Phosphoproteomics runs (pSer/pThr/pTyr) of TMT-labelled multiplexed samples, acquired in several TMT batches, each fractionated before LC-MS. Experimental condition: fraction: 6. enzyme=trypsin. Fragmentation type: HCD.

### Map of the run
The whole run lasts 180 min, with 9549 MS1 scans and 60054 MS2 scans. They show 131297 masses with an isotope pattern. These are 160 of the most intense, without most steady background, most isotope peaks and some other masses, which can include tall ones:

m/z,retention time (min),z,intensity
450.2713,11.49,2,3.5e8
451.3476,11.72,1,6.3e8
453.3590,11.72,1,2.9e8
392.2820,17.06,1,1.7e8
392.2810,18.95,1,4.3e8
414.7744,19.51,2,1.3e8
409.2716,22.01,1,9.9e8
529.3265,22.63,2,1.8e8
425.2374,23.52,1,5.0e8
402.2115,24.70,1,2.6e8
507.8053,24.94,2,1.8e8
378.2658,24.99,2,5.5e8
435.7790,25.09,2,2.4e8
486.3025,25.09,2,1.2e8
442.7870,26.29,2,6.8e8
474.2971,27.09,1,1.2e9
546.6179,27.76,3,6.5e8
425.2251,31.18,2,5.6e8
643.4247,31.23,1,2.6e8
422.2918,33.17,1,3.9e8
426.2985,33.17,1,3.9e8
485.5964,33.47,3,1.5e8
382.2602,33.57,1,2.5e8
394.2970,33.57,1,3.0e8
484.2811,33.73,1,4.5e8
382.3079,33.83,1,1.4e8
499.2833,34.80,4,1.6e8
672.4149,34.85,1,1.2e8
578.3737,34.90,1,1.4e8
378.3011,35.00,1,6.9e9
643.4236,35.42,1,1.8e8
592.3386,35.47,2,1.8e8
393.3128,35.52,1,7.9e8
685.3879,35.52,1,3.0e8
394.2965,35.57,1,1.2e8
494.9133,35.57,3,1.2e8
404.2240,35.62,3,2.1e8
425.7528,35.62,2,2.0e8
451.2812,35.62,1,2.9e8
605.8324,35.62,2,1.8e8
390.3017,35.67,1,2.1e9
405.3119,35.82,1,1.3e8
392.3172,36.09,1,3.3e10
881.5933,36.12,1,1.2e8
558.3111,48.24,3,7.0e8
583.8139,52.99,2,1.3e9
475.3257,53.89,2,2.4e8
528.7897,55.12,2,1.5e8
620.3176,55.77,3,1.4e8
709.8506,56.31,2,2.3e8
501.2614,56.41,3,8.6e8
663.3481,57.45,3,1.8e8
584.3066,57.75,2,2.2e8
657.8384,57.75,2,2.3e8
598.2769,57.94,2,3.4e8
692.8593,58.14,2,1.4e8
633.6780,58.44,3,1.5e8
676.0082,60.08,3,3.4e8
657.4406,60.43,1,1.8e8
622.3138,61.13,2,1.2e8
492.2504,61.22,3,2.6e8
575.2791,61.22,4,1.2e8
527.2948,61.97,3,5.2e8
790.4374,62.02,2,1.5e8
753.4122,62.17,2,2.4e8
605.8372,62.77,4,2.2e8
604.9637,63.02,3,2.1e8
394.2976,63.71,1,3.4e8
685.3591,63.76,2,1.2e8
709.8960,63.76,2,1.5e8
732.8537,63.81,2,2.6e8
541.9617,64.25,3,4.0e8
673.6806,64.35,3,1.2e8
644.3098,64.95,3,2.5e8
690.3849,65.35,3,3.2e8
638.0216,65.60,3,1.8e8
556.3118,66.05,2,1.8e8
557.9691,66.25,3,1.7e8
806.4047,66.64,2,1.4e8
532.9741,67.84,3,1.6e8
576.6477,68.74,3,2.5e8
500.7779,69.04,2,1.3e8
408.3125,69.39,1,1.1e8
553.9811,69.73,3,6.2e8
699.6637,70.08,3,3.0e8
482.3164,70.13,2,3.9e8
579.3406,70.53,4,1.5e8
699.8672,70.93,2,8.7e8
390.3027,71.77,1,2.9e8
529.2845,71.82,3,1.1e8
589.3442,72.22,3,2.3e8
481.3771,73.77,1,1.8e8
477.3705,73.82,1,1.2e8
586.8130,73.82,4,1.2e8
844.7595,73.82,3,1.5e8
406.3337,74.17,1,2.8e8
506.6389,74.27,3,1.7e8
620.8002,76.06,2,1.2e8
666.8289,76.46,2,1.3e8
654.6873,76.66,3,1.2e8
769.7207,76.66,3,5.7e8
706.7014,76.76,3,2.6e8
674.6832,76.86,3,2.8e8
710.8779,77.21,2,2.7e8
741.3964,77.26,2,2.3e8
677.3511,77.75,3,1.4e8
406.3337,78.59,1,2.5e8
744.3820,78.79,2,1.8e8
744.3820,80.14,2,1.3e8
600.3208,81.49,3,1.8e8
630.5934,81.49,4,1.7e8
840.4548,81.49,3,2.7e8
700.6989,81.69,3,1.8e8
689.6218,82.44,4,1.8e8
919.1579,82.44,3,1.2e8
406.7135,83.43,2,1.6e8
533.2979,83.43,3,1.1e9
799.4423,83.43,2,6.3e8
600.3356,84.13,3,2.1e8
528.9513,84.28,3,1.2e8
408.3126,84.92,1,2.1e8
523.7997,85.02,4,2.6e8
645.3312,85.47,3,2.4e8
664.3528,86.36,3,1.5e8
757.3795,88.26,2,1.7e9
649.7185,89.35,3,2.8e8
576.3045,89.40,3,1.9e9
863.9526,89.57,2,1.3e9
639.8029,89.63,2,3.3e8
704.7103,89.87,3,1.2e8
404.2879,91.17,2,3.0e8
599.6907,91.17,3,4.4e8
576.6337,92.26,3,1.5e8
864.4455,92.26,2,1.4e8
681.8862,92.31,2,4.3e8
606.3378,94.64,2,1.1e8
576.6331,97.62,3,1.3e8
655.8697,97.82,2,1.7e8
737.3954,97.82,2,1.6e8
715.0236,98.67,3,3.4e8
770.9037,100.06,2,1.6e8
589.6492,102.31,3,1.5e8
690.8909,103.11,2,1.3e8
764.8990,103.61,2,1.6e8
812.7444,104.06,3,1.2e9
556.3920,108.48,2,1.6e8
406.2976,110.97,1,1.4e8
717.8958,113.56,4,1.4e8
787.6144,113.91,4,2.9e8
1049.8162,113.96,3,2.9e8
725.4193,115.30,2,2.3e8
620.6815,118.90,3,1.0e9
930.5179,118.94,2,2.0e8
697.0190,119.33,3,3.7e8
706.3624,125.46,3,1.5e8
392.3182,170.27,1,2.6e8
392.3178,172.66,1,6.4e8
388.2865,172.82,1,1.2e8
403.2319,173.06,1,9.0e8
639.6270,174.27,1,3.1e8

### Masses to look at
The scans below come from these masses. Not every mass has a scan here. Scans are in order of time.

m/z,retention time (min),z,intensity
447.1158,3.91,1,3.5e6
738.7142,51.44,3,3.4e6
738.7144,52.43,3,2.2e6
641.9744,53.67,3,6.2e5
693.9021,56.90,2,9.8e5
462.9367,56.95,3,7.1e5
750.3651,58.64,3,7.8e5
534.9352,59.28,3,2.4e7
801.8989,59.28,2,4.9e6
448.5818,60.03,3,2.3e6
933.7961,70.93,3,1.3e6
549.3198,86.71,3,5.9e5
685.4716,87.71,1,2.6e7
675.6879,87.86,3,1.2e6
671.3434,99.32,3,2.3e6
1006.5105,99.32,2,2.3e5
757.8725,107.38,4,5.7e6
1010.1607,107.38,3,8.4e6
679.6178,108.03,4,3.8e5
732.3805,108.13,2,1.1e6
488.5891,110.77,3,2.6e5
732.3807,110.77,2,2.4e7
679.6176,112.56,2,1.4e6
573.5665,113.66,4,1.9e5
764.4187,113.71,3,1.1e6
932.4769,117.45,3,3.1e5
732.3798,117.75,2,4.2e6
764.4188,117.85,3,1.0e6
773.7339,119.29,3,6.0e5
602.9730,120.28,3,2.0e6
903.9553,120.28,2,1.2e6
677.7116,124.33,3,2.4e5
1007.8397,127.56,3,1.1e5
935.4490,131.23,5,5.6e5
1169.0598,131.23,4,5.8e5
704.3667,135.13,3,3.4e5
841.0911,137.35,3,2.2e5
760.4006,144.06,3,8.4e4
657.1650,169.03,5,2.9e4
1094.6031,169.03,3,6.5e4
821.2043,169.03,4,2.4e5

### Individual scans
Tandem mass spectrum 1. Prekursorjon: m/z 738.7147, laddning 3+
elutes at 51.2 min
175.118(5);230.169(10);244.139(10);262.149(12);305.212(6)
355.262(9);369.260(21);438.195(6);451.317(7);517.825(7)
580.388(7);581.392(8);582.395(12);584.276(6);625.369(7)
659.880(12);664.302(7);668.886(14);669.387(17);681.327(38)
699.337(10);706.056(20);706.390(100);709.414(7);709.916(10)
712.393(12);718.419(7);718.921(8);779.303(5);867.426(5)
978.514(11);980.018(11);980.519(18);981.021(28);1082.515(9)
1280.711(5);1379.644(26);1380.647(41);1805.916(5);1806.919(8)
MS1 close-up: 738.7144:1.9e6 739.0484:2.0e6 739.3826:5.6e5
Possible sequences:
#1 [TMTpro]-K[TMTpro]PAESGASVPPQDS[Phospho]R	more likely than not, 75%
Ions assigned: y1 at 175.12 | y2-H3PO4 at 244.14 | intact tag at 305.21 | b1^2 at 369.26 | internal PPQD at 438.20 | b4^2 at 517.83 | y5-H3PO4 at 584.28 | b7^2 at 625.37 | b8-H2O^2 at 659.88 | b8^2 at 668.89 | b8^2 M+1 at 669.39 | y6-H3PO4 at 681.33 | p-H3PO4^3 at 706.06 | b9-H2O^2 at 709.41 | b9-H2O^2 M+1 at 709.92 | b9^2 at 718.42 | b9^2 M+1 at 718.92 | y6 at 779.30 | y8-H3PO4 at 867.43 | y11-H3PO4 at 1082.52 | y14-H3PO4 at 1379.64 | y14-H3PO4 M+1 at 1380.65

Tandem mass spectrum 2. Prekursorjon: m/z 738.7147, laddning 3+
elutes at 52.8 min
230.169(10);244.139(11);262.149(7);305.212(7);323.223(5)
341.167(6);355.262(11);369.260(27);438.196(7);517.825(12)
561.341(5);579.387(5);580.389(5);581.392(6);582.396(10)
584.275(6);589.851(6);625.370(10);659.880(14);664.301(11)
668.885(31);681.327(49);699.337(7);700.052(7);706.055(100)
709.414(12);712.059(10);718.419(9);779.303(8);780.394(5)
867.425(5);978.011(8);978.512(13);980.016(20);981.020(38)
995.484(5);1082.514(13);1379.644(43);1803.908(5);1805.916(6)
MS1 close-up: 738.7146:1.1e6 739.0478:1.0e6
Possible sequences:
#1 [TMTpro]-K[TMTpro]PAESGASVPPQDS[Phospho]R	highly likely, 85%
Ions assigned: y2-H3PO4 at 244.14 | intact tag at 305.21 | y6-H3PO4^2 at 341.17 | b1^2 at 369.26 | internal PPQD at 438.20 | b4^2 at 517.83 | b5^2 at 561.34 | y5-H3PO4 at 584.28 | b6^2 at 589.85 | b7^2 at 625.37 | b8-H2O^2 at 659.88 | b8^2 at 668.89 | y6-H3PO4 at 681.33 | p-H3PO4^3 at 706.06 | b9-H2O^2 at 709.41 | b9^2 at 718.42 | y6 at 779.30 | y7-H3PO4 at 780.39 | y8-H3PO4 at 867.43 | y10-H3PO4 at 995.48 | y11-H3PO4 at 1082.51 | y14-H3PO4 at 1379.64

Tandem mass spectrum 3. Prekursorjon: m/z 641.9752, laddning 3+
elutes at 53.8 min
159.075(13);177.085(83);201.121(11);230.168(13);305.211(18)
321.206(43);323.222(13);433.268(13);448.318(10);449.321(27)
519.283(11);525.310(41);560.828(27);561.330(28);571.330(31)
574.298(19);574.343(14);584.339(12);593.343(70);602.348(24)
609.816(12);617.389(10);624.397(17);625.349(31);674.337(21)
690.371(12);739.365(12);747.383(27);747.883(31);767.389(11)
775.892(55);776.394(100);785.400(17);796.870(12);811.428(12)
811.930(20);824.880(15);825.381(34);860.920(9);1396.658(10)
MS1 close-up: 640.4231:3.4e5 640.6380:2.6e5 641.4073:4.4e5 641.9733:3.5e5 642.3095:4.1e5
Possible sequences:
#1 [TMTpro]-QK[TMTpro]S[Phospho]DAEEDGVTG	almost certain, 99%
Ions assigned: y2-H2O at 159.08 | y2 at 177.09 | intact tag at 305.21 | b1 at 433.27 | b4-H3PO4^2 at 525.31 | b5-H3PO4^2 at 560.83 | b5-H3PO4^2 M+1 at 561.33 | b4^2 at 574.30 | b5^2 at 609.82 | b6-H3PO4^2 at 625.35 | b6^2 at 674.34 | b8-H3PO4^2 at 747.38 | b8-H3PO4^2 M+1 at 747.88 | b9-H3PO4^2 at 775.89 | b9-H3PO4^2 M+1 at 776.39 | b9^2 at 824.88

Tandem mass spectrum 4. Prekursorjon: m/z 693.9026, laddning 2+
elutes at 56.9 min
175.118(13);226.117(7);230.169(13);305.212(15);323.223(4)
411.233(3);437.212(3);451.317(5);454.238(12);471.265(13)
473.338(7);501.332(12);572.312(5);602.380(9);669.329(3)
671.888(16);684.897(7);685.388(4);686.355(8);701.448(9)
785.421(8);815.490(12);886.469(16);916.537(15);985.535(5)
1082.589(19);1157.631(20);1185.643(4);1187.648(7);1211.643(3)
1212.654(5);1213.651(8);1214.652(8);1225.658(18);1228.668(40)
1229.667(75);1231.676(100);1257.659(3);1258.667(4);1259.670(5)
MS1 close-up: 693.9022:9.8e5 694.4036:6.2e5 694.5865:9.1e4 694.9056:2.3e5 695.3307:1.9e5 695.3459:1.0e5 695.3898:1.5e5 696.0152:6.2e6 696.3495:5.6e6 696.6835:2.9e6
Possible sequences:
#1 [TMTpro]-PVTVNTPQAR	almost certain, 99%
Ions assigned: y1 at 175.12 | intact tag at 305.21 | y4-NH3 at 454.24 | y4 at 471.27 | a2 at 473.34 | b2 at 501.33 | y5 at 572.31 | b3 at 602.38 | y6-NH3 at 669.33 | p-H2O^2 at 684.90 | p-NH3^2 at 685.39 | y6 at 686.36 | b4 at 701.45 | y7 at 785.42 | b5 at 815.49 | y8 at 886.47 | b6 at 916.54 | y9 at 985.54

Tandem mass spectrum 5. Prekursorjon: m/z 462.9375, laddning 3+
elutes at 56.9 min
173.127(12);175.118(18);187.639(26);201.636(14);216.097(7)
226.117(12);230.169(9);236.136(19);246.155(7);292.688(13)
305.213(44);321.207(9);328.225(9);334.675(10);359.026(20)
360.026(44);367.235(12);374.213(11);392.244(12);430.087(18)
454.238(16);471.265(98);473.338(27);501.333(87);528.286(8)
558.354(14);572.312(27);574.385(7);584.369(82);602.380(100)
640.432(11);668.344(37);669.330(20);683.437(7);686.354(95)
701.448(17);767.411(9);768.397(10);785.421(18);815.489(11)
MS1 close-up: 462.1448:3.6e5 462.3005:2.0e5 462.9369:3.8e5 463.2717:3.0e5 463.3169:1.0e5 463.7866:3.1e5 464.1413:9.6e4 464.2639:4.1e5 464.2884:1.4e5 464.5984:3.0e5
The same neutral mass as scan 4, at another charge and at about the same time. Recurring here: scan 4's b3, b4, b5, y1, y4, y5, y6 and y7.
Possible sequences:
#1 [TMTpro]-PVTVNTPQAR	almost certain, 99%
Ions assigned: y1 at 175.12 | internal NT at 216.10 | internal PQ at 226.12 | y4^2 at 236.14 | y2 at 246.16 | intact tag at 305.21 | y6-H2O^2 at 334.68 | y3 at 374.21 | y4-NH3 at 454.24 | y4 at 471.27 | a2 at 473.34 | b2 at 501.33 | y5 at 572.31 | a3 at 574.39 | b3-H2O at 584.37 | b3 at 602.38 | y6-H2O at 668.34 | y6-NH3 at 669.33 | b4-H2O at 683.44 | y6 at 686.35 | b4 at 701.45 | y7-H2O at 767.41 | y7-NH3 at 768.40 | y7 at 785.42 | b5 at 815.49

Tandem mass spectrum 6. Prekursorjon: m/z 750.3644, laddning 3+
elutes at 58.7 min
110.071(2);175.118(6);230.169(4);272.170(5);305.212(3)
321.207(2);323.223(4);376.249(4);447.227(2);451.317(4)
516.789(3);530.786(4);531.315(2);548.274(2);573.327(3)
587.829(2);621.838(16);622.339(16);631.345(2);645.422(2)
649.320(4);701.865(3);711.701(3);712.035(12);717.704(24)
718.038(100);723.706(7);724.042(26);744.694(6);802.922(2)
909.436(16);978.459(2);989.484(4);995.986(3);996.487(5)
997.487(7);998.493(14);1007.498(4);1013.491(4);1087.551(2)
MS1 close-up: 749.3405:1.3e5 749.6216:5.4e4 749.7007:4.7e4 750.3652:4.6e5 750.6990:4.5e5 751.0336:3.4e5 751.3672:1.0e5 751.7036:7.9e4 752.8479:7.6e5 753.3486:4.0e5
Possible sequences:
#1 [TMTpro]-SRPEAQSLS[Phospho]PYTTSANR	highly likely, 90%
Ions assigned: y1 at 175.12 | intact tag at 305.21 | y4 at 447.23 | b7^2 at 530.79 | b2-NH3 at 531.32 | y5 at 548.27 | b9-H3PO4^2 at 621.84 | b9-H3PO4^2 M+1 at 622.34 | y6 at 649.32 | p-H3PO4^3 at 717.70 | y8 at 909.44 | y9-H3PO4 at 978.46

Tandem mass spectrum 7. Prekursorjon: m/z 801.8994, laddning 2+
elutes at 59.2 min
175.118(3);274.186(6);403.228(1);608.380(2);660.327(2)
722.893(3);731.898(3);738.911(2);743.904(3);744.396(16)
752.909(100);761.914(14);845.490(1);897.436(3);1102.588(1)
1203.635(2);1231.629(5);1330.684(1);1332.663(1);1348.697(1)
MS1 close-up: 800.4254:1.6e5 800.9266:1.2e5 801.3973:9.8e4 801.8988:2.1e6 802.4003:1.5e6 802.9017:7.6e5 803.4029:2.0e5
Possible sequences:
#1 [TMTpro]-FRPAS[Phospho]AGEEVR	highly likely, 95%
Ions assigned: y1 at 175.12 | y2 at 274.19 | y3 at 403.23 | b2 at 608.38 | y6 at 660.33 | p-H3PO4^2 at 752.91 | b5-H3PO4 at 845.49 | y9-H3PO4 at 897.44 | b8-H3PO4 at 1102.59 | b9-H3PO4 at 1231.63

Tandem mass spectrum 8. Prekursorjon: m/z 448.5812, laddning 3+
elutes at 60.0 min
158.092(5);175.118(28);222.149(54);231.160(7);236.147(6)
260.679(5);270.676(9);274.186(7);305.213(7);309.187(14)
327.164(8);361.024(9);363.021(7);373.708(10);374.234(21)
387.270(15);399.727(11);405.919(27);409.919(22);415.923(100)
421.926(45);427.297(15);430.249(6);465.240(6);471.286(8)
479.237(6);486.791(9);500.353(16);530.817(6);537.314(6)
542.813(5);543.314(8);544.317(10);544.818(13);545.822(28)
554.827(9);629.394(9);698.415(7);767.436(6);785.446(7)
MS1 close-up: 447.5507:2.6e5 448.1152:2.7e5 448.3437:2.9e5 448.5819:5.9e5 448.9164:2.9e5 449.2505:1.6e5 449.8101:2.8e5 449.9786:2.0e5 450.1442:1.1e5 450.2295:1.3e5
Possible sequences:
#1 [TMTpro]-RSS[Phospho]ELLVR	more likely than not, 75%
#2 [TMTpro]-RS[Phospho]SELLVR	less likely, 20%
The doubt is over which residue is modified.
Ions assigned under the best match: y1-NH3 at 158.09 | y1 at 175.12 | b1^2 at 231.16 | y2 at 274.19 | intact tag at 305.21 | b3-H3PO4^2 at 309.19 | b4-H3PO4^2 at 373.71 | y3 at 387.27 | p-H3PO4^3 at 415.92 | b5-H3PO4^2 at 430.25 | b5^2 at 479.24 | b6-H3PO4^2 at 486.79 | y4 at 500.35 | y5 at 629.39 | y6-H3PO4 at 698.42 | y7-H3PO4 at 785.45

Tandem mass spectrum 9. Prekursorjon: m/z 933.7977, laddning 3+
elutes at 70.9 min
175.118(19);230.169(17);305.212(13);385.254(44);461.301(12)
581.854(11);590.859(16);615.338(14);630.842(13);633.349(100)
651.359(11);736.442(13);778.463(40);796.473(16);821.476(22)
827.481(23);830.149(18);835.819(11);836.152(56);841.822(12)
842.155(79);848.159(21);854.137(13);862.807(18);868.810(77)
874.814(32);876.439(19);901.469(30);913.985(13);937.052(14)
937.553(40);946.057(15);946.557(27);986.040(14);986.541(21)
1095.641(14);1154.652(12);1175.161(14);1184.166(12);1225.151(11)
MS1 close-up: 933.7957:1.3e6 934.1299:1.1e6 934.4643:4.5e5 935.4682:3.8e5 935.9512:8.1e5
Possible sequences:
#1 [TMTpro]-SGTT[Phospho]PK[TMTpro]PVTNAT[Phospho]PGRT[Phospho]PLR	about even, 45%
#2 [TMTpro]-S[Phospho]GTTPK[TMTpro]PVTNAT[Phospho]PGRT[Phospho]PLR	less likely, 30%
The doubt is over which residue is modified.
Ions assigned under the best match: y1 at 175.12 | intact tag at 305.21 | y3 at 385.25 | b6-H3PO4^2 at 581.85 | b6^2 at 630.84 | b4-H3PO4 at 633.35 | y7-H3PO4 at 778.46 | y7 at 876.44 | y15-H3PO4^2 at 986.04 | y15-H3PO4^2 M+1 at 986.54

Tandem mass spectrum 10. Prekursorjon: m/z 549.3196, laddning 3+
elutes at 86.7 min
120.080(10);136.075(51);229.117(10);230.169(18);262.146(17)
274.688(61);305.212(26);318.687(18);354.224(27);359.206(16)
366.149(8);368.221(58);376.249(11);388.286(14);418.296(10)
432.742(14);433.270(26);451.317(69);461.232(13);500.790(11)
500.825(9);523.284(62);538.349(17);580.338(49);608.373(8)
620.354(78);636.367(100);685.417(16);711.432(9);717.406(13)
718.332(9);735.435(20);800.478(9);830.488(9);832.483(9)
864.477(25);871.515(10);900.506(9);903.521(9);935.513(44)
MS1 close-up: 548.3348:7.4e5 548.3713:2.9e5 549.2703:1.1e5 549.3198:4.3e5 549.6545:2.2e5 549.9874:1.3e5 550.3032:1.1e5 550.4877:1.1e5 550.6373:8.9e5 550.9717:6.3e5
Possible sequences:
#1 [TMTpro]-AM[Oxidation]IVEAYPK[TMTpro]	almost certain, 99%
Ions assigned: Imm-Y at 136.08 | internal VE at 229.12 | y2^2 at 274.69 | intact tag at 305.21 | b1 at 376.25 | y1 at 451.32 | b2 at 523.28 | a3 at 608.37 | b3 at 636.37 | y3 at 711.43 | b4 at 735.44 | b5-CH4SO at 800.48 | b5 at 864.48 | b6-CH4SO at 871.52 | b6 at 935.51

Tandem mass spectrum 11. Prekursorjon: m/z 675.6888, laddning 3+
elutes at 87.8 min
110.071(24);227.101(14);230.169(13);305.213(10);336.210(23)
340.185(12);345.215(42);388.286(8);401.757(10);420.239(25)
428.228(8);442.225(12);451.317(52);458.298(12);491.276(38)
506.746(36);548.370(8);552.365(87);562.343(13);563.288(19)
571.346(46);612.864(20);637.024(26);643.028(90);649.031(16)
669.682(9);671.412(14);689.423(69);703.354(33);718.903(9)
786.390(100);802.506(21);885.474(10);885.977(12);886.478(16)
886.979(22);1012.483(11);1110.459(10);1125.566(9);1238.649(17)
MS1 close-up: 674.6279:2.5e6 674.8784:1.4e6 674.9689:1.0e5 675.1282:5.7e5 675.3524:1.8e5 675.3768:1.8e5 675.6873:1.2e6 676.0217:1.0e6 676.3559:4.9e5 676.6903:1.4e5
Possible sequences:
#1 [TMTpro]-DAPDT[Phospho]PELLHTK[TMTpro]	almost certain, 99%
Ions assigned: Imm-H at 110.07 | internal PE at 227.10 | intact tag at 305.21 | y3-H2O^2 at 336.21 | internal PEL at 340.19 | y3^2 at 345.22 | y4^2 at 401.76 | b1 at 420.24 | y1 at 451.32 | y5^2 at 458.30 | b2 at 491.28 | y2 at 552.37 | y7-H2O^2 at 562.34 | y7^2 at 571.35 | y8-H3PO4^2 at 612.86 | p-H3PO4^3 at 643.03 | p-H2O^3 at 669.68 | y3-H2O at 671.41 | y3 at 689.42 | b4 at 703.35 | y10-H3PO4^2 at 718.90 | b5-H3PO4 at 786.39 | y4 at 802.51 | b7-H3PO4 at 1012.48 | b7 at 1110.46 | b8-H3PO4 at 1125.57 | b9-H3PO4 at 1238.65

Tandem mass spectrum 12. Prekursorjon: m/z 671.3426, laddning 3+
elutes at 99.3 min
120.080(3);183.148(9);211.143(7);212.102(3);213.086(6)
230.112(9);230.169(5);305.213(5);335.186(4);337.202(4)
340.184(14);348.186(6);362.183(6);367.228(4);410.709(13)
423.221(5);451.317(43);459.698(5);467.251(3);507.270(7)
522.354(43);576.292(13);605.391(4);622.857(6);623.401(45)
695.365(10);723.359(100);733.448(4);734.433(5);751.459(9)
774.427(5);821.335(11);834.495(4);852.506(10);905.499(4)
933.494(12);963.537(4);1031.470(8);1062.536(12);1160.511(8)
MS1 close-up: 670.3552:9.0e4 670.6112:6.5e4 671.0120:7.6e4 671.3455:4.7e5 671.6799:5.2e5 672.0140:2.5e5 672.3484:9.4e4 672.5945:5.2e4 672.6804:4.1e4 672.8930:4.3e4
Possible sequences:
#1 [TMTpro]-SDS[Phospho]FPLETQTAK[TMTpro]	highly likely, 95%
Ions assigned: Imm-F at 120.08 | internal PL-CO at 183.15 | internal PL at 211.14 | internal TQ-H2O at 212.10 | internal TQ at 230.11 | intact tag at 305.21 | internal PLE at 340.18 | y4-H2O^2 at 367.23 | y1 at 451.32 | b2 at 507.27 | y2 at 522.35 | b3-H3PO4 at 576.29 | y3-H2O at 605.39 | y3 at 623.40 | b4-H3PO4 at 723.36 | y4-H2O at 733.45 | y4-NH3 at 734.43 | y4 at 751.46 | b4 at 821.34 | y5-H2O at 834.50 | y5 at 852.51 | b6-H3PO4 at 933.49 | y6-H2O at 963.54 | b6 at 1031.47 | b7-H3PO4 at 1062.54 | b7 at 1160.51

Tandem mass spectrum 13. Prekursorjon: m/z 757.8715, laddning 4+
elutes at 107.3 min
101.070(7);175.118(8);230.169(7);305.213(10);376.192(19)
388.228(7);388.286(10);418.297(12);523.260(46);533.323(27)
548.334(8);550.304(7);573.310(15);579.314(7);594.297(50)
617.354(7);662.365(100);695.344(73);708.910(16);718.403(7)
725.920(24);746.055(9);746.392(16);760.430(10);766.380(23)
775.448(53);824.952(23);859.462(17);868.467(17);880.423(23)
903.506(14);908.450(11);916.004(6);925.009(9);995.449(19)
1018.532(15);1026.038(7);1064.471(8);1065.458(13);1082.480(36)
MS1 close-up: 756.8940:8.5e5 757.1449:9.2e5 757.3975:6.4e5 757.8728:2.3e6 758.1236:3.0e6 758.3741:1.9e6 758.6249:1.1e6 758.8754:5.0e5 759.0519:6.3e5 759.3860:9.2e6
Possible sequences:
#1 [TMTpro]-LDELQDK[TMTpro]S[Phospho]ESLSDNATAFSNR	highly likely, 95%
Ions assigned: Imm-Q at 101.07 | y1 at 175.12 | intact tag at 305.21 | y3 at 376.19 | b1 at 418.30 | y4 at 523.26 | b2 at 533.32 | internal DK[TMTpro] at 548.33 | y5 at 594.30 | b3 at 662.37 | y6 at 695.34 | b7^2 at 725.92 | b8-H3PO4^2 at 760.43 | y7 at 766.38 | b4 at 775.45 | b9-H3PO4^2 at 824.95 | b10-H3PO4^2 at 868.47 | y8 at 880.42 | b5 at 903.51 | b10-H2O^2 at 908.45 | b11-H3PO4^2 at 925.01 | y9 at 995.45 | b6 at 1018.53 | b13-H3PO4^2 at 1026.04 | y10-H2O at 1064.47 | y10-NH3 at 1065.46 | y10 at 1082.48

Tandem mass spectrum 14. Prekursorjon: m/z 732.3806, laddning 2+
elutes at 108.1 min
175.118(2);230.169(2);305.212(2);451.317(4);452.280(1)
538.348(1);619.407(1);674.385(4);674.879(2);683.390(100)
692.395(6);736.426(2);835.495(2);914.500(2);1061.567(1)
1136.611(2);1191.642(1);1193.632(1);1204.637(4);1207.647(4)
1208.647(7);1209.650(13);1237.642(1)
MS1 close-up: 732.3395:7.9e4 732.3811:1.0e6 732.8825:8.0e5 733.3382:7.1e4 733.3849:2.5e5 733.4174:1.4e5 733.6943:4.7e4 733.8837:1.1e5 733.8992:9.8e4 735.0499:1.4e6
Possible sequences:
#1 [TMTpro]-FGLNVSS[Phospho]ISR	less likely, 20%
#2 [TMTpro]-FGLNVS[Phospho]SISR	less likely, 20%
#3 [TMTpro]-FGLNVSSIS[Phospho]R	less likely, 15%
The doubt is over which residue is modified.
Ions assigned under the best match: y1 at 175.12 | intact tag at 305.21 | b1 at 452.28 | p-H3PO4^2 at 683.39 | b4 at 736.43 | b5 at 835.50 | y9-H3PO4 at 914.50

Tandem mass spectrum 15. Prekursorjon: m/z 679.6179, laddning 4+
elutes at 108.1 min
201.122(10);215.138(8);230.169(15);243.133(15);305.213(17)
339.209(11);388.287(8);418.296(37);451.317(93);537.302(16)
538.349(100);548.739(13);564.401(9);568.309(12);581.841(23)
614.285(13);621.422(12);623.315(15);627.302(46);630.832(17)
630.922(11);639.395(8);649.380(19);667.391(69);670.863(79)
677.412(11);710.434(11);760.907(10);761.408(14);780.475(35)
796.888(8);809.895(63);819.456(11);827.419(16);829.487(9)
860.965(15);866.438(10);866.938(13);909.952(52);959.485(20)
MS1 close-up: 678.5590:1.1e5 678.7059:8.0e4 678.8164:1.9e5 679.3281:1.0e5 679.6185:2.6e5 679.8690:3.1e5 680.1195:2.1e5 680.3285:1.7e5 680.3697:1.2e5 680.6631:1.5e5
Possible sequences:
#1 [TMTpro]-LPNNSSRPST[Phospho]PTISVLESK[TMTpro]	about even, 55%
#2 [TMTpro]-LPNNSSRPS[Phospho]TPTISVLESK[TMTpro]	less likely, 20%
The doubt is over which residue is modified.
Ions assigned under the best match: internal IS at 201.12 | internal TI at 215.14 | internal LE at 243.13 | intact tag at 305.21 | b1 at 418.30 | y1 at 451.32 | b7^2 at 537.30 | y2 at 538.35 | y3-H2O at 649.38 | y3 at 667.39 | b10-H3PO4^2 at 670.86 | y4 at 780.48 | b12-H2O^2 at 809.90 | b13-H2O^2 at 866.44 | b13-H2O^2 M+1 at 866.94 | b14-H2O^2 at 909.95 | b15-H2O^2 at 959.49

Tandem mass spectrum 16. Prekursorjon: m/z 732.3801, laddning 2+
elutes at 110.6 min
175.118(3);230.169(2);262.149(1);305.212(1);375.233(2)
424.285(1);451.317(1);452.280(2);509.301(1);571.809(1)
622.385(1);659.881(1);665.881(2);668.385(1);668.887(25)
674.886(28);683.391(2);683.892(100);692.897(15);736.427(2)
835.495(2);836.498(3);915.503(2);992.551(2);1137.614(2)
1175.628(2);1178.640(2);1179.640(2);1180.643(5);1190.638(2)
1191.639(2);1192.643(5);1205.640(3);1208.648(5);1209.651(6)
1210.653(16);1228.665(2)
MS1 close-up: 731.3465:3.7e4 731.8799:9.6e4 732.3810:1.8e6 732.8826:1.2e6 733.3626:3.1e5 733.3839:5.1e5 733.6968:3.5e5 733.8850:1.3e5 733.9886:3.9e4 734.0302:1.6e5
Possible sequences:
#1 [TMTpro]-FGLNVS[Phospho]SISR	about even, 45%
#2 [TMTpro]-FGLNVSS[Phospho]ISR	about even, 45%
The doubt is over which residue is modified.
Ions assigned under the best match: y1 at 175.12 | y2 at 262.15 | intact tag at 305.21 | y3 at 375.23 | a1 at 424.29 | b1 at 452.28 | b2 at 509.30 | b3 at 622.39 | p-H3PO4^2 at 683.39 | b4 at 736.43 | b5 at 835.50

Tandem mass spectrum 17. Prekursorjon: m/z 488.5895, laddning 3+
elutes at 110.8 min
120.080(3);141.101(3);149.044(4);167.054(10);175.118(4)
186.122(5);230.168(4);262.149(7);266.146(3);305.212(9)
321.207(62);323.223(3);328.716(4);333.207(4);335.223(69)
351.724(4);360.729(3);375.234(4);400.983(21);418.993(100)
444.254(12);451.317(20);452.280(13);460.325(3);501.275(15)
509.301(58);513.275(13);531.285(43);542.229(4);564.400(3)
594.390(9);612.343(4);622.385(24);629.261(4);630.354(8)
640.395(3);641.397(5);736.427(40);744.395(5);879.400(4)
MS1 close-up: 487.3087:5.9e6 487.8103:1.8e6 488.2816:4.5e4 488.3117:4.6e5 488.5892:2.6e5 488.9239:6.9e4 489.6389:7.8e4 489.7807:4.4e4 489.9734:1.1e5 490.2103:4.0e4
Possible sequences:
#1 [TMTpro]-FGLNVSS[Phospho]ISR	almost certain, 98%
Ions assigned: Imm-F at 120.08 | y1 at 175.12 | y2 at 262.15 | y5-H3PO4^2 at 266.15 | intact tag at 305.21 | y3 at 375.23 | y4-H3PO4 at 444.25 | b1 at 452.28 | b2 at 509.30 | y5-H3PO4 at 531.29 | y4 at 542.23 | a3 at 594.39 | b3 at 622.39 | y5 at 629.26 | y6-H3PO4 at 630.35 | b4 at 736.43 | y7-H3PO4 at 744.40

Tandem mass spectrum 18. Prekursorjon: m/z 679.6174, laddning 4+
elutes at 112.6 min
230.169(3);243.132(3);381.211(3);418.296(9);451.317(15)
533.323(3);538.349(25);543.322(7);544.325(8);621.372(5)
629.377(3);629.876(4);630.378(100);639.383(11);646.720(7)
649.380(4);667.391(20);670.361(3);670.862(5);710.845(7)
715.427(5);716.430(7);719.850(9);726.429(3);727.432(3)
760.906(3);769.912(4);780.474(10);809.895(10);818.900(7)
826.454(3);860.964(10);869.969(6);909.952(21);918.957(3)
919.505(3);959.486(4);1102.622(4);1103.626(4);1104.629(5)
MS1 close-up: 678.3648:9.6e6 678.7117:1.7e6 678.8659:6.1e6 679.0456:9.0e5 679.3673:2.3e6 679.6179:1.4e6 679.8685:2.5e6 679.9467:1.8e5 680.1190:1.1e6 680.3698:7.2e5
Possible sequences:
#1 [TMTpro]-LPNNSSRPST[Phospho]PTISVLESK[TMTpro]	less likely, 30%
#2 [TMTpro]-LPNNS[Phospho]SRPSTPTISVLESK[TMTpro]	less likely, 25%
#3 [TMTpro]-LPNNSS[Phospho]RPSTPTISVLESK[TMTpro]	less likely, 25%
#4 [TMTpro]-LPNNSSRPS[Phospho]TPTISVLESK[TMTpro]	less likely, 15%
The doubt is over which residue is modified.
Ions assigned under the best match: internal LE at 243.13 | b1 at 418.30 | y1 at 451.32 | y2 at 538.35 | y9-H2O^2 at 630.38 | y9^2 at 639.38 | y3-H2O at 649.38 | y3 at 667.39 | b10-H3PO4^2 at 670.86 | b10-H2O^2 at 710.85 | b10^2 at 719.85 | b12-H3PO4^2 at 769.91 | y4 at 780.47 | b12-H2O^2 at 809.90 | b12^2 at 818.90 | b13-H3PO4^2 at 826.45 | b14-H3PO4^2 at 869.97 | b14-H2O^2 at 909.95 | b14^2 at 918.96 | b15-H3PO4^2 at 919.51 | b15-H2O^2 at 959.49

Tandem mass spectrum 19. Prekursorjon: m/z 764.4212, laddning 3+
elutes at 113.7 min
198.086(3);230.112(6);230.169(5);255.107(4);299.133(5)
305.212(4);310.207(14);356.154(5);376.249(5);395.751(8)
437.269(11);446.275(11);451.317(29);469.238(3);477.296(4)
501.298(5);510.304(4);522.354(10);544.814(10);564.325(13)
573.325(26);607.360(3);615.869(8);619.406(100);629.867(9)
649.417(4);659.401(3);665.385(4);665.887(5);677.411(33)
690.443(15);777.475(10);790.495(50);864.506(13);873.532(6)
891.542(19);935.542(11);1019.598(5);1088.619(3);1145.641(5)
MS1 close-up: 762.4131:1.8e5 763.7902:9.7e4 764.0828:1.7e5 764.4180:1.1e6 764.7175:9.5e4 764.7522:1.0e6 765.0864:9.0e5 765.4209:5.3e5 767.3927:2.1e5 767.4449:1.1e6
Possible sequences:
#1 [TMTpro]-ATSLLTQS[Phospho]GLASSAPAK[TMTpro]	almost certain, 99%
Ions assigned: internal TQ at 230.11 | intact tag at 305.21 | y3^2 at 310.21 | b1 at 376.25 | y1 at 451.32 | b2 at 477.30 | y2 at 522.35 | y9-NH3^2 at 544.81 | b3 at 564.33 | y3 at 619.41 | a4 at 649.42 | b4-H2O at 659.40 | b4 at 677.41 | y4 at 690.44 | y5 at 777.48 | b5 at 790.50 | y6 at 864.51 | b6-H2O at 873.53 | b6 at 891.54 | y7 at 935.54 | b7 at 1019.60 | b8-H3PO4 at 1088.62 | b9-H3PO4 at 1145.64

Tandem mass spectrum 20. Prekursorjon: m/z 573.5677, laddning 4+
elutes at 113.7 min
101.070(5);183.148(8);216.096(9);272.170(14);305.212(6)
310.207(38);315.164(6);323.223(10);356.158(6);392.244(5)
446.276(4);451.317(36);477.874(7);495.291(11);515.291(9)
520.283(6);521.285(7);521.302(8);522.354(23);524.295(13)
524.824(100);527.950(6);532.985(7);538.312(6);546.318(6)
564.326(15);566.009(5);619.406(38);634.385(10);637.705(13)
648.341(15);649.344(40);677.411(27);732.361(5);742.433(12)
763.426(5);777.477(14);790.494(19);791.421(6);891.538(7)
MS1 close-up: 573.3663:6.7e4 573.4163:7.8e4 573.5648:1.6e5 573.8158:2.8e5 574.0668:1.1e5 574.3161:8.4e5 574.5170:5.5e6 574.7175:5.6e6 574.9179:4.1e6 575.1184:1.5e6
The same neutral mass as scan 19, in a different charge state and at about the same time. Shared peaks include scan 19's b4, b5, b6, y1, y2, y3, y3^2 and y5.
Possible sequences:
#1 [TMTpro]-ATSLLTQS[Phospho]GLASSAPAK[TMTpro]	about even, 55%
#2 [TMTpro]-ATSLLTQSGLAS[Phospho]SAPAK[TMTpro]	about even, 40%
The doubt is over which residue is modified.
Ions assigned under the best match: Imm-Q at 101.07 | intact tag at 305.21 | y3^2 at 310.21 | y1 at 451.32 | y2 at 522.35 | b3-H2O at 546.32 | b3 at 564.33 | y3 at 619.41 | b4 at 677.41 | y5 at 777.48 | b5 at 790.49 | b6 at 891.54

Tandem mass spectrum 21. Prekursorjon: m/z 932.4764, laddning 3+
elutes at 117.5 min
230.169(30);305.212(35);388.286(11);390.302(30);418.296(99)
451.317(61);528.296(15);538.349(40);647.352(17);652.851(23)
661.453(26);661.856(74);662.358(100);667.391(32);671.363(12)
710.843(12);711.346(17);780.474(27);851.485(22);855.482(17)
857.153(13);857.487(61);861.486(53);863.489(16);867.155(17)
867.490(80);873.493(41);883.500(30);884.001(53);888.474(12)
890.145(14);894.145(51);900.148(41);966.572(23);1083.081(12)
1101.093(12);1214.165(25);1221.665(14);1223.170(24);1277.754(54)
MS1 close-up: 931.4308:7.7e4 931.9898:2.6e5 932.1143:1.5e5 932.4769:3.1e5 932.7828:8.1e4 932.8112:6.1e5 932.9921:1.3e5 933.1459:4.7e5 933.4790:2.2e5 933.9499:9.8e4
Possible sequences:
#1 [TMTpro]-LPNNS[Phospho]SRPST[Phospho]PTISVLESK[TMTpro]	less likely, 35%
#2 [TMTpro]-LPNNSS[Phospho]RPST[Phospho]PTISVLESK[TMTpro]	less likely, 25%
#3 [TMTpro]-LPNNS[Phospho]SRPS[Phospho]TPTISVLESK[TMTpro]	less likely, 15%
#4 [TMTpro]-LPNNSS[Phospho]RPS[Phospho]TPTISVLESK[TMTpro]	less likely, 10%
The doubt is over which residue is modified.
Ions assigned under the best match: intact tag at 305.21 | a1 at 390.30 | b1 at 418.30 | y1 at 451.32 | b7-H3PO4^2 at 528.30 | y2 at 538.35 | y3 at 667.39 | b10-H3PO4^2 at 710.84 | b10-H3PO4^2 M+1 at 711.35 | y4 at 780.47 | y6 at 966.57 | y9 at 1277.75

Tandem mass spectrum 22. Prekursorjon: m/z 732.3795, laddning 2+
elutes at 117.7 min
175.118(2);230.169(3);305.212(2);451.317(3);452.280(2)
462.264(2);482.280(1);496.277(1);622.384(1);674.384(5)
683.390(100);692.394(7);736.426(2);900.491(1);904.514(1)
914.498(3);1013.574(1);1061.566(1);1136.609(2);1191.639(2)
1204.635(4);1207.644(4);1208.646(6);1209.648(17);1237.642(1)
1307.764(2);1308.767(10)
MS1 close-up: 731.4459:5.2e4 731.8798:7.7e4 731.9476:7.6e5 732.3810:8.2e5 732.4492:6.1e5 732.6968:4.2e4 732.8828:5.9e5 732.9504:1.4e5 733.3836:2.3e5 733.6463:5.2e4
The same neutral mass as scan 17, at another charge, but 7 min later. A modification may sit on another residue here, which would move the fragments between the two sites. Recurring here: that scan's b1, b3, b4 and y1.
Possible sequences:
#1 [TMTpro]-FGLNVS[Phospho]SISR	more likely than not, 80%
Ions assigned: y1 at 175.12 | intact tag at 305.21 | b1 at 452.28 | y4 at 462.26 | b3 at 622.38 | p-H3PO4^2 at 683.39 | b4 at 736.43 | b6-H3PO4 at 904.51 | y9-H3PO4 at 914.50

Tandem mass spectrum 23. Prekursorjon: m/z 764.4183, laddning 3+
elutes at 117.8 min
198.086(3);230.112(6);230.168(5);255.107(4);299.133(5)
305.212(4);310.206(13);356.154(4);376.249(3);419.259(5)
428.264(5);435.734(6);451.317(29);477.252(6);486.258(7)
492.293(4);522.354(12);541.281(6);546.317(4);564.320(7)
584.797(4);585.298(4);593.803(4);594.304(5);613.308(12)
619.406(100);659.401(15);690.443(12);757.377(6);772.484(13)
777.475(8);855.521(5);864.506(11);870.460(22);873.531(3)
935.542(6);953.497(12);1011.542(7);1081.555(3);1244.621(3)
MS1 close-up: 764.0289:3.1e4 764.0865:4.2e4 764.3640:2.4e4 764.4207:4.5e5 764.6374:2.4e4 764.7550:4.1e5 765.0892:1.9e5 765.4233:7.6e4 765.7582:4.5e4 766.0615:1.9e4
The same precursor as scan 19, but 4 min later. A modification may sit on another residue here, which would move the fragments between the two sites. Recurring here: that scan's y1, y2, y3, y3^2, y4, y5, y6 and y7.
Possible sequences:
#1 [TMTpro]-ATS[Phospho]LLTQSGLASSAPAK[TMTpro]	more likely than not, 65%
#2 [TMTpro]-AT[Phospho]SLLTQSGLASSAPAK[TMTpro]	less likely, 35%
The doubt is over which residue is modified.
Ions assigned under the best match: internal TQ at 230.11 | intact tag at 305.21 | y3^2 at 310.21 | b1 at 376.25 | y1 at 451.32 | y2 at 522.35 | b3-H3PO4 at 546.32 | y3 at 619.41 | b4-H3PO4 at 659.40 | y4 at 690.44 | b4 at 757.38 | b5-H3PO4 at 772.48 | y5 at 777.48 | y6 at 864.51 | b5 at 870.46 | b6-H3PO4 at 873.53 | y7 at 935.54 | b6-H2O at 953.50 | b7-H2O at 1081.56

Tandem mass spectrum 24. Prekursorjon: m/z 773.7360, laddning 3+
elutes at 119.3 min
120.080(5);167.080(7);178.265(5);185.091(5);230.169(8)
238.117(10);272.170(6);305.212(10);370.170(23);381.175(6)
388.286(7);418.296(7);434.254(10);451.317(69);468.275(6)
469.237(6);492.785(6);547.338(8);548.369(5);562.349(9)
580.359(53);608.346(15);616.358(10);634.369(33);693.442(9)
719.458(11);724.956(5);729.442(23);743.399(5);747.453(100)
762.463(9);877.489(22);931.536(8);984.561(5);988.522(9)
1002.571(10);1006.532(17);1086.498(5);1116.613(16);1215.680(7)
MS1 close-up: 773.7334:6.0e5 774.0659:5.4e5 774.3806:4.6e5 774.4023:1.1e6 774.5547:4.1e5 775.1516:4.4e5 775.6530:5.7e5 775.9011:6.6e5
Possible sequences:
#1 [TMTpro]-ELSLPSANVEDS[Phospho]LEK[TMTpro]	almost certain, 99%
Ions assigned: internal PS-H2O at 167.08 | internal PS at 185.09 | intact tag at 305.21 | internal PSAN at 370.17 | b1 at 434.25 | y1 at 451.32 | internal PSANV at 469.24 | b2 at 547.34 | y2-H2O at 562.35 | y2 at 580.36 | b3-H2O at 616.36 | b3 at 634.37 | y3 at 693.44 | a4 at 719.46 | b4-H2O at 729.44 | b4 at 747.45 | y4-H3PO4 at 762.46 | y5-H3PO4 at 877.49 | b6 at 931.54 | b7-H2O at 984.56 | b7 at 1002.57 | y6-H3PO4 at 1006.53 | y6-H2O at 1086.50 | b8 at 1116.61 | b9 at 1215.68

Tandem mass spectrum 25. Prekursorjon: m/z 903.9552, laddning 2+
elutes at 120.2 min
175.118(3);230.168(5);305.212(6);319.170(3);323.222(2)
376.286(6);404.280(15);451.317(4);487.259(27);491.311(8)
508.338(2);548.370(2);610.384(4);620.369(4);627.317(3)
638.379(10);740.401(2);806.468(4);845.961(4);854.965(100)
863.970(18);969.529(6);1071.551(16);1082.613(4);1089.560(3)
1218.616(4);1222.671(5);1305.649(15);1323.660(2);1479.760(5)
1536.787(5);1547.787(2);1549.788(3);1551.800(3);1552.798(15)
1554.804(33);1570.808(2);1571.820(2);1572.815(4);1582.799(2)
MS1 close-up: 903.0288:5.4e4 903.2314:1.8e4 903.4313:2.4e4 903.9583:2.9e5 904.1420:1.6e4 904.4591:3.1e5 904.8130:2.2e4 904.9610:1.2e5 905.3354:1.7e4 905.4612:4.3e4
Possible sequences:
#1 [TMTpro]-VSFPAYLAS[Phospho]PAGSR	almost certain, 98%
Ions assigned: y1 at 175.12 | intact tag at 305.21 | y3 at 319.17 | a1 at 376.29 | b1 at 404.28 | y5 at 487.26 | b2 at 491.31 | a3 at 610.38 | b3-H2O at 620.37 | y7-H3PO4 at 627.32 | b3 at 638.38 | y8-H3PO4 at 740.40 | b5 at 806.47 | p-H3PO4^2 at 854.97 | b6 at 969.53 | y11-H3PO4 at 1071.55 | b7 at 1082.61 | y12-H3PO4 at 1218.62 | b9-H3PO4 at 1222.67 | y13-H3PO4 at 1305.65

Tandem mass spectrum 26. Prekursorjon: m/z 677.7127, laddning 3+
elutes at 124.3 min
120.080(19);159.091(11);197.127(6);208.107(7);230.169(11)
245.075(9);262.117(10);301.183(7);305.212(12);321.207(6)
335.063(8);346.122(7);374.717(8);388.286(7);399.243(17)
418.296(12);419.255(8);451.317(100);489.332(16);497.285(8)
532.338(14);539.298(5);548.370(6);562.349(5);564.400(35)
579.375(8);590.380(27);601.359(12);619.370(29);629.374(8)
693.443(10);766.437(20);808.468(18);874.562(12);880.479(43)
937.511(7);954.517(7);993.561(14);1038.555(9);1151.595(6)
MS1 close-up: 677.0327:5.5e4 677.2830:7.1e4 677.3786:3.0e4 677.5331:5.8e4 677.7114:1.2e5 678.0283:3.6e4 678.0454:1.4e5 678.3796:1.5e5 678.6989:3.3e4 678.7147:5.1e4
Possible sequences:
#1 [TMTpro]-NLSFNITEDELK[TMTpro]	almost certain, 99%
Ions assigned: Imm-F at 120.08 | internal ED at 245.08 | internal FN at 262.12 | intact tag at 305.21 | internal TED at 346.12 | b1 at 419.26 | y1 at 451.32 | b2 at 532.34 | y2 at 564.40 | b3-H2O at 601.36 | b3 at 619.37 | y3 at 693.44 | b4 at 766.44 | y4 at 808.47 | b5 at 880.48 | y5 at 937.51 | b6 at 993.56 | y6 at 1038.56

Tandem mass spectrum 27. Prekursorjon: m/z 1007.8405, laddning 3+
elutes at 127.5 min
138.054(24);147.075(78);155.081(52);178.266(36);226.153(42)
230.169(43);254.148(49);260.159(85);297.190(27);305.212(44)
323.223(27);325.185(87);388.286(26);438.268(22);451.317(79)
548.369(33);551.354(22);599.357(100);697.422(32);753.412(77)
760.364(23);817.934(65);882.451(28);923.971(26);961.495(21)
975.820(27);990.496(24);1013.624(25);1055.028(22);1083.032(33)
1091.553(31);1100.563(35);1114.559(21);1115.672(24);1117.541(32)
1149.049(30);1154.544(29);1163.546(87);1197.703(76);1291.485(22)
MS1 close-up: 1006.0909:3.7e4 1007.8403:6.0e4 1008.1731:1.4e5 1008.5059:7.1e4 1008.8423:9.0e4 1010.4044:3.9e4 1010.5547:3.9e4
Possible sequences:
#1 [TMTpro]-EK[TMTpro]FTT[Phospho]PIEETGGEGC[Carbamidomethyl]PGVALIQ	more likely than not, 75%
#2 [TMTpro]-EK[TMTpro]FT[Phospho]TPIEETGGEGC[Carbamidomethyl]PGVALIQ	less likely, 15%
The doubt is over which residue is modified.
Ions assigned under the best match: y1 at 147.08 | internal PG at 155.08 | internal PGV at 254.15 | y2 at 260.16 | intact tag at 305.21 | internal PGVA at 325.19 | internal PGVAL at 438.27 | internal PGVALI at 551.35 | b5-H3PO4^2 at 599.36 | y7 at 697.42 | b7^2 at 753.41 | b8^2 at 817.93 | b9^2 at 882.45 | b10-H2O^2 at 923.97 | b11^2 at 961.50 | b3 at 1013.62 | b14^2 at 1083.03 | b15-NH3^2 at 1154.54 | b5-H3PO4 at 1197.70

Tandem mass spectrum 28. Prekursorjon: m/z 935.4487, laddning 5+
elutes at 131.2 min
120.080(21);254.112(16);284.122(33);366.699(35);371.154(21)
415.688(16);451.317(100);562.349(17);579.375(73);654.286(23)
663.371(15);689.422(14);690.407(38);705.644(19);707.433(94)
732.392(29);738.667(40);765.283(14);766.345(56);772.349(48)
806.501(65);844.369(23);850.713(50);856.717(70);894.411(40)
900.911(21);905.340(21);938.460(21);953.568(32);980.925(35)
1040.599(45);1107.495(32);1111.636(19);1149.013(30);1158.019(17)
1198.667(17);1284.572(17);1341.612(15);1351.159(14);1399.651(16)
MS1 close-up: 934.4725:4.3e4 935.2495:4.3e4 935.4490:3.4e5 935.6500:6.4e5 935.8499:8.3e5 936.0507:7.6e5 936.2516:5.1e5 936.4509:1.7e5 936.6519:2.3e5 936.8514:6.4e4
Possible sequences:
#1 [TMTpro]-SRDS[Phospho]PTGSSGSFHLC[Carbamidomethyl]PGVTPSSIVPGESC[Carbamidomethyl]FSASFVQQK[TMTpro]	highly likely, 90%
Ions assigned: Imm-F at 120.08 | internal PGE at 284.12 | b4-H3PO4^2 at 366.70 | internal PGES at 371.15 | b4^2 at 415.69 | y1 at 451.32 | y2-NH3 at 562.35 | y2 at 579.38 | b15^3 at 654.29 | b3 at 663.37 | y3-H2O at 689.42 | y3-NH3 at 690.41 | b17^3 at 705.64 | y3 at 707.43 | b4-H3PO4 at 732.39 | b18^3 at 738.67 | b19^3 at 772.35 | y4 at 806.50 | b13^2 at 844.37 | b14^2 at 900.91 | y14^2 at 938.46 | y5 at 953.57 | b15^2 at 980.93 | y6 at 1040.60 | b18^2 at 1107.50 | y7 at 1111.64 | b19-H2O^2 at 1149.01 | b19^2 at 1158.02 | y8 at 1198.67 | b22-H2O^2 at 1284.57 | b23-NH3^2 at 1341.61 | b24^2 at 1399.65

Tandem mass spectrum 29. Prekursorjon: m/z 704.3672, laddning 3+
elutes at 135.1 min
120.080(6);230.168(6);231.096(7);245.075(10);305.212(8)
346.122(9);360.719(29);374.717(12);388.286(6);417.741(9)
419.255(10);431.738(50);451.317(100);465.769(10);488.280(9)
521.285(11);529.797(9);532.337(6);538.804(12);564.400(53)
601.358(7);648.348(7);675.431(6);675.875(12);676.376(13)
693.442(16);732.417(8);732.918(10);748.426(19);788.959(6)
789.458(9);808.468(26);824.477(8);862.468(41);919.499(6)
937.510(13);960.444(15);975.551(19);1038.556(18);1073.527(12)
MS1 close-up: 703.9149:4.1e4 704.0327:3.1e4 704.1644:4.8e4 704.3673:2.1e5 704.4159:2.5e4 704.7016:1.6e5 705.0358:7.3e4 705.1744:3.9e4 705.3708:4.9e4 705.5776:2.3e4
Relative to scan 26, this peptide measures about 79.96 Da heavier. Shared peaks include scan 26's b1, b2, y1, y2, y3, y4, y5 and y6. Shifted by that mass: scan 26's b5 to 960.44, b6 to 1073.53.
Possible sequences:
#1 [TMTpro]-NLS[Phospho]FNITEDELK[TMTpro]	almost certain, 99%
Ions assigned: Imm-F at 120.08 | internal TE at 231.10 | internal ED at 245.08 | intact tag at 305.21 | internal TED at 346.12 | b1 at 419.26 | y1 at 451.32 | b2 at 532.34 | y2 at 564.40 | b3-H3PO4 at 601.36 | y3-H2O at 675.43 | y3 at 693.44 | b4-H3PO4 at 748.43 | y4 at 808.47 | b5-H3PO4 at 862.47 | y5-H2O at 919.50 | y5 at 937.51 | b5 at 960.44 | b6-H3PO4 at 975.55 | y6 at 1038.56 | b6 at 1073.53

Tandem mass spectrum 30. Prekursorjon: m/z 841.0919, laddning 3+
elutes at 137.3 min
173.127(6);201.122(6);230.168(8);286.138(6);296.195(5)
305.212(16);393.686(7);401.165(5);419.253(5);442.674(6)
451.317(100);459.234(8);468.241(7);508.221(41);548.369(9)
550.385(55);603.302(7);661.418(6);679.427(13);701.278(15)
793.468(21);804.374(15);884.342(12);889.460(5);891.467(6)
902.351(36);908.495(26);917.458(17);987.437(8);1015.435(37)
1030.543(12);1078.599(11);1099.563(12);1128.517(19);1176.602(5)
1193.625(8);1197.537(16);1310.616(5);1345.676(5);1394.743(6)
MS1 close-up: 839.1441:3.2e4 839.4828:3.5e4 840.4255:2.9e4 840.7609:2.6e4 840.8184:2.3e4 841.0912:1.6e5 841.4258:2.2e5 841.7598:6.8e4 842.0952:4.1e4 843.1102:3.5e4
Possible sequences:
#1 [TMTpro]-NS[Phospho]DSNLLSLDGLDNEVK[TMTpro]	almost certain, 98%
Ions assigned: internal LS-CO at 173.13 | internal LS at 201.12 | internal LDG at 286.14 | intact tag at 305.21 | internal DGLD at 401.17 | b1 at 419.25 | y1 at 451.32 | y2 at 550.39 | b3-H3PO4 at 603.30 | y3-H2O at 661.42 | y3 at 679.43 | b3 at 701.28 | y4 at 793.47 | b5-H3PO4 at 804.37 | b5-H2O at 884.34 | y5-NH3 at 891.47 | b5 at 902.35 | y5 at 908.50 | b6-H3PO4 at 917.46 | a6 at 987.44 | b6 at 1015.44 | b7-H3PO4 at 1030.54 | y7 at 1078.60 | b7 at 1128.52 | y8-NH3 at 1176.60 | y8 at 1193.63 | b8-H2O at 1197.54 | b9-H2O at 1310.62 | b10-H3PO4 at 1345.68

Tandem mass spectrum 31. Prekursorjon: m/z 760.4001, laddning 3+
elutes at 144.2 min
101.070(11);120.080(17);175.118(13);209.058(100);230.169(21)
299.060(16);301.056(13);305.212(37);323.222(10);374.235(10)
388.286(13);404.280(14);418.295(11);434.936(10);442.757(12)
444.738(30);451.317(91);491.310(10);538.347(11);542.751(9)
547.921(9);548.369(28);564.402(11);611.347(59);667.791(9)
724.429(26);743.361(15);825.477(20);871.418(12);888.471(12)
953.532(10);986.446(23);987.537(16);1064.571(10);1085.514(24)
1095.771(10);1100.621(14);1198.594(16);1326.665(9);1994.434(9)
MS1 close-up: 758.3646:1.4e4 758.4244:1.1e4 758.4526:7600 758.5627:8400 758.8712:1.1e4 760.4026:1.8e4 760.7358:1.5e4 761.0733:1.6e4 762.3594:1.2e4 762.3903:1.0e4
Possible sequences:
#1 [TMTpro]-VST[Phospho]AQDVIQQTLC[Carbamidomethyl]K[TMTpro]	highly likely, 90%
#2 [TMTpro]-VS[Phospho]TAQDVIQQTLC[Carbamidomethyl]K[TMTpro]	less likely, 5%
The doubt is over which residue is modified.
Ions assigned under the best match: Imm-Q at 101.07 | intact tag at 305.21 | b1 at 404.28 | y1 at 451.32 | b2 at 491.31 | y2 at 611.35 | y3 at 724.43 | b4 at 743.36 | y4 at 825.48 | b5 at 871.42 | b6-H3PO4 at 888.47 | y5 at 953.53 | b6 at 986.45 | b7-H3PO4 at 987.54 | y6-NH3 at 1064.57 | b7 at 1085.51 | b8-H3PO4 at 1100.62 | b8 at 1198.59 | b9 at 1326.67

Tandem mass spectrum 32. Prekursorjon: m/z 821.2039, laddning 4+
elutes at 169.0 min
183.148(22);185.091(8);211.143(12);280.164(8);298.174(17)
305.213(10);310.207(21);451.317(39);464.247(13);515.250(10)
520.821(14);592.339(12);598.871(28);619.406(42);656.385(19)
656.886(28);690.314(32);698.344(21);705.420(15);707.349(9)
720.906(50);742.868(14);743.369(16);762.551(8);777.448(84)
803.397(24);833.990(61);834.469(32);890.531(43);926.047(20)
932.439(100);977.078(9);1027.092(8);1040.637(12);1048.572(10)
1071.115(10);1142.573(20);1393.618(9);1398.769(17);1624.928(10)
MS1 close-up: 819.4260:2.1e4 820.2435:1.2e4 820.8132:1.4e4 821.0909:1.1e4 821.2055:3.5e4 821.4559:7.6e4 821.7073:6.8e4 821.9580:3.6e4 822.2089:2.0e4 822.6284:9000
Possible sequences:
#1 [TMTpro]-S[Phospho]FALEPLSTTALILEDRPPNLPAK[TMTpro]	highly likely, 90%
Ions assigned: internal PL-CO at 183.15 | internal PL at 211.14 | internal PLS-H2O at 280.16 | internal PLS at 298.17 | intact tag at 305.21 | y3^2 at 310.21 | y1 at 451.32 | y7^2 at 520.82 | b3-H3PO4 at 592.34 | y8^2 at 598.87 | y3 at 619.41 | y9^2 at 656.39 | y9^2 M+1 at 656.89 | b3 at 690.31 | b4-H3PO4 at 705.42 | y10^2 at 720.91 | y11^2 at 777.45 | b4 at 803.40 | y12^2 at 833.99 | b5-H3PO4 at 834.47 | y13^2 at 890.53 | y14^2 at 926.05 | b5 at 932.44 | y16^2 at 1027.09 | y7 at 1040.64 | b7 at 1142.57

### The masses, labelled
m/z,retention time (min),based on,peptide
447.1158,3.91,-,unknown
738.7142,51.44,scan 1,[TMTpro]-K[TMTpro]PAESGASVPPQDS[Phospho]R (uncertain)
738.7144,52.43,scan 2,[TMTpro]-K[TMTpro]PAESGASVPPQDS[Phospho]R
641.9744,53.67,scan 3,[TMTpro]-QK[TMTpro]S[Phospho]DAEEDGVTG
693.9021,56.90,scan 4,[TMTpro]-PVTVNTPQAR
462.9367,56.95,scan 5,[TMTpro]-PVTVNTPQAR
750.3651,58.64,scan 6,[TMTpro]-SRPEAQSLS[Phospho]PYTTSANR
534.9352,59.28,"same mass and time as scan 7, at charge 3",[TMTpro]-FRPAS[Phospho]AGEEVR
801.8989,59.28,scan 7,[TMTpro]-FRPAS[Phospho]AGEEVR
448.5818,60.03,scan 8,[TMTpro]-RSS[Phospho]ELLVR (site uncertain)
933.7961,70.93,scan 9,[TMTpro]-SGTT[Phospho]PK[TMTpro]PVTNAT[Phospho]PGRT[Phospho]PLR (only a guess)
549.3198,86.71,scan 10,[TMTpro]-AM[Oxidation]IVEAYPK[TMTpro]
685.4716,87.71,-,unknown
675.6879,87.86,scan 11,[TMTpro]-DAPDT[Phospho]PELLHTK[TMTpro]
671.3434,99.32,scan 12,[TMTpro]-SDS[Phospho]FPLETQTAK[TMTpro]
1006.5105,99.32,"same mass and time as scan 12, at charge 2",[TMTpro]-SDS[Phospho]FPLETQTAK[TMTpro]
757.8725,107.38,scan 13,[TMTpro]-LDELQDK[TMTpro]S[Phospho]ESLSDNATAFSNR
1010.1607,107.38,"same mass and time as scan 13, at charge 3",[TMTpro]-LDELQDK[TMTpro]S[Phospho]ESLSDNATAFSNR
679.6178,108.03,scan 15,[TMTpro]-LPNNSSRPST[Phospho]PTISVLESK[TMTpro] (uncertain)
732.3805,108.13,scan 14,[TMTpro]-FGLNVSS[Phospho]ISR (only a guess)
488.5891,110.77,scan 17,[TMTpro]-FGLNVSS[Phospho]ISR
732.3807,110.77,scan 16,[TMTpro]-FGLNVS[Phospho]SISR (site uncertain)
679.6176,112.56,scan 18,[TMTpro]-LPNNSSRPST[Phospho]PTISVLESK[TMTpro] (site uncertain)
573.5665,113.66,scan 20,[TMTpro]-ATSLLTQS[Phospho]GLASSAPAK[TMTpro] (site uncertain)
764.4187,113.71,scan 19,[TMTpro]-ATSLLTQS[Phospho]GLASSAPAK[TMTpro]
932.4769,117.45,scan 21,[TMTpro]-LPNNS[Phospho]SRPST[Phospho]PTISVLESK[TMTpro] (site uncertain)
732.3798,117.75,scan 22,[TMTpro]-FGLNVS[Phospho]SISR (uncertain)
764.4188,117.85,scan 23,[TMTpro]-ATS[Phospho]LLTQSGLASSAPAK[TMTpro] (site uncertain)
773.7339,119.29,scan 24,[TMTpro]-ELSLPSANVEDS[Phospho]LEK[TMTpro]
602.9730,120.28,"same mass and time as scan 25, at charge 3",[TMTpro]-VSFPAYLAS[Phospho]PAGSR
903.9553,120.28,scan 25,[TMTpro]-VSFPAYLAS[Phospho]PAGSR
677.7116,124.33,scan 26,[TMTpro]-NLSFNITEDELK[TMTpro]
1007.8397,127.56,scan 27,[TMTpro]-EK[TMTpro]FTT[Phospho]PIEETGGEGC[Carbamidomethyl]PGVALIQ (site uncertain)
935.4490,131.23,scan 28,[TMTpro]-SRDS[Phospho]PTGSSGSFHLC[Carbamidomethyl]PGVTPSSIVPGESC[Carbamidomethyl]FSASFVQQK[TMTpro]
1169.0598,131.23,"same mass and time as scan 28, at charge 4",[TMTpro]-SRDS[Phospho]PTGSSGSFHLC[Carbamidomethyl]PGVTPSSIVPGESC[Carbamidomethyl]FSASFVQQK[TMTpro]
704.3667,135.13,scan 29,[TMTpro]-NLS[Phospho]FNITEDELK[TMTpro]
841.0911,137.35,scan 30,[TMTpro]-NS[Phospho]DSNLLSLDGLDNEVK[TMTpro]
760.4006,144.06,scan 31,[TMTpro]-VST[Phospho]AQDVIQQTLC[Carbamidomethyl]K[TMTpro] (site uncertain)
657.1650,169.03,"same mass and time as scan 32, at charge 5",[TMTpro]-S[Phospho]FALEPLSTTALILEDRPPNLPAK[TMTpro]
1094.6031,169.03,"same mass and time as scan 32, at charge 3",[TMTpro]-S[Phospho]FALEPLSTTALILEDRPPNLPAK[TMTpro]
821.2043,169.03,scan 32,[TMTpro]-S[Phospho]FALEPLSTTALILEDRPPNLPAK[TMTpro]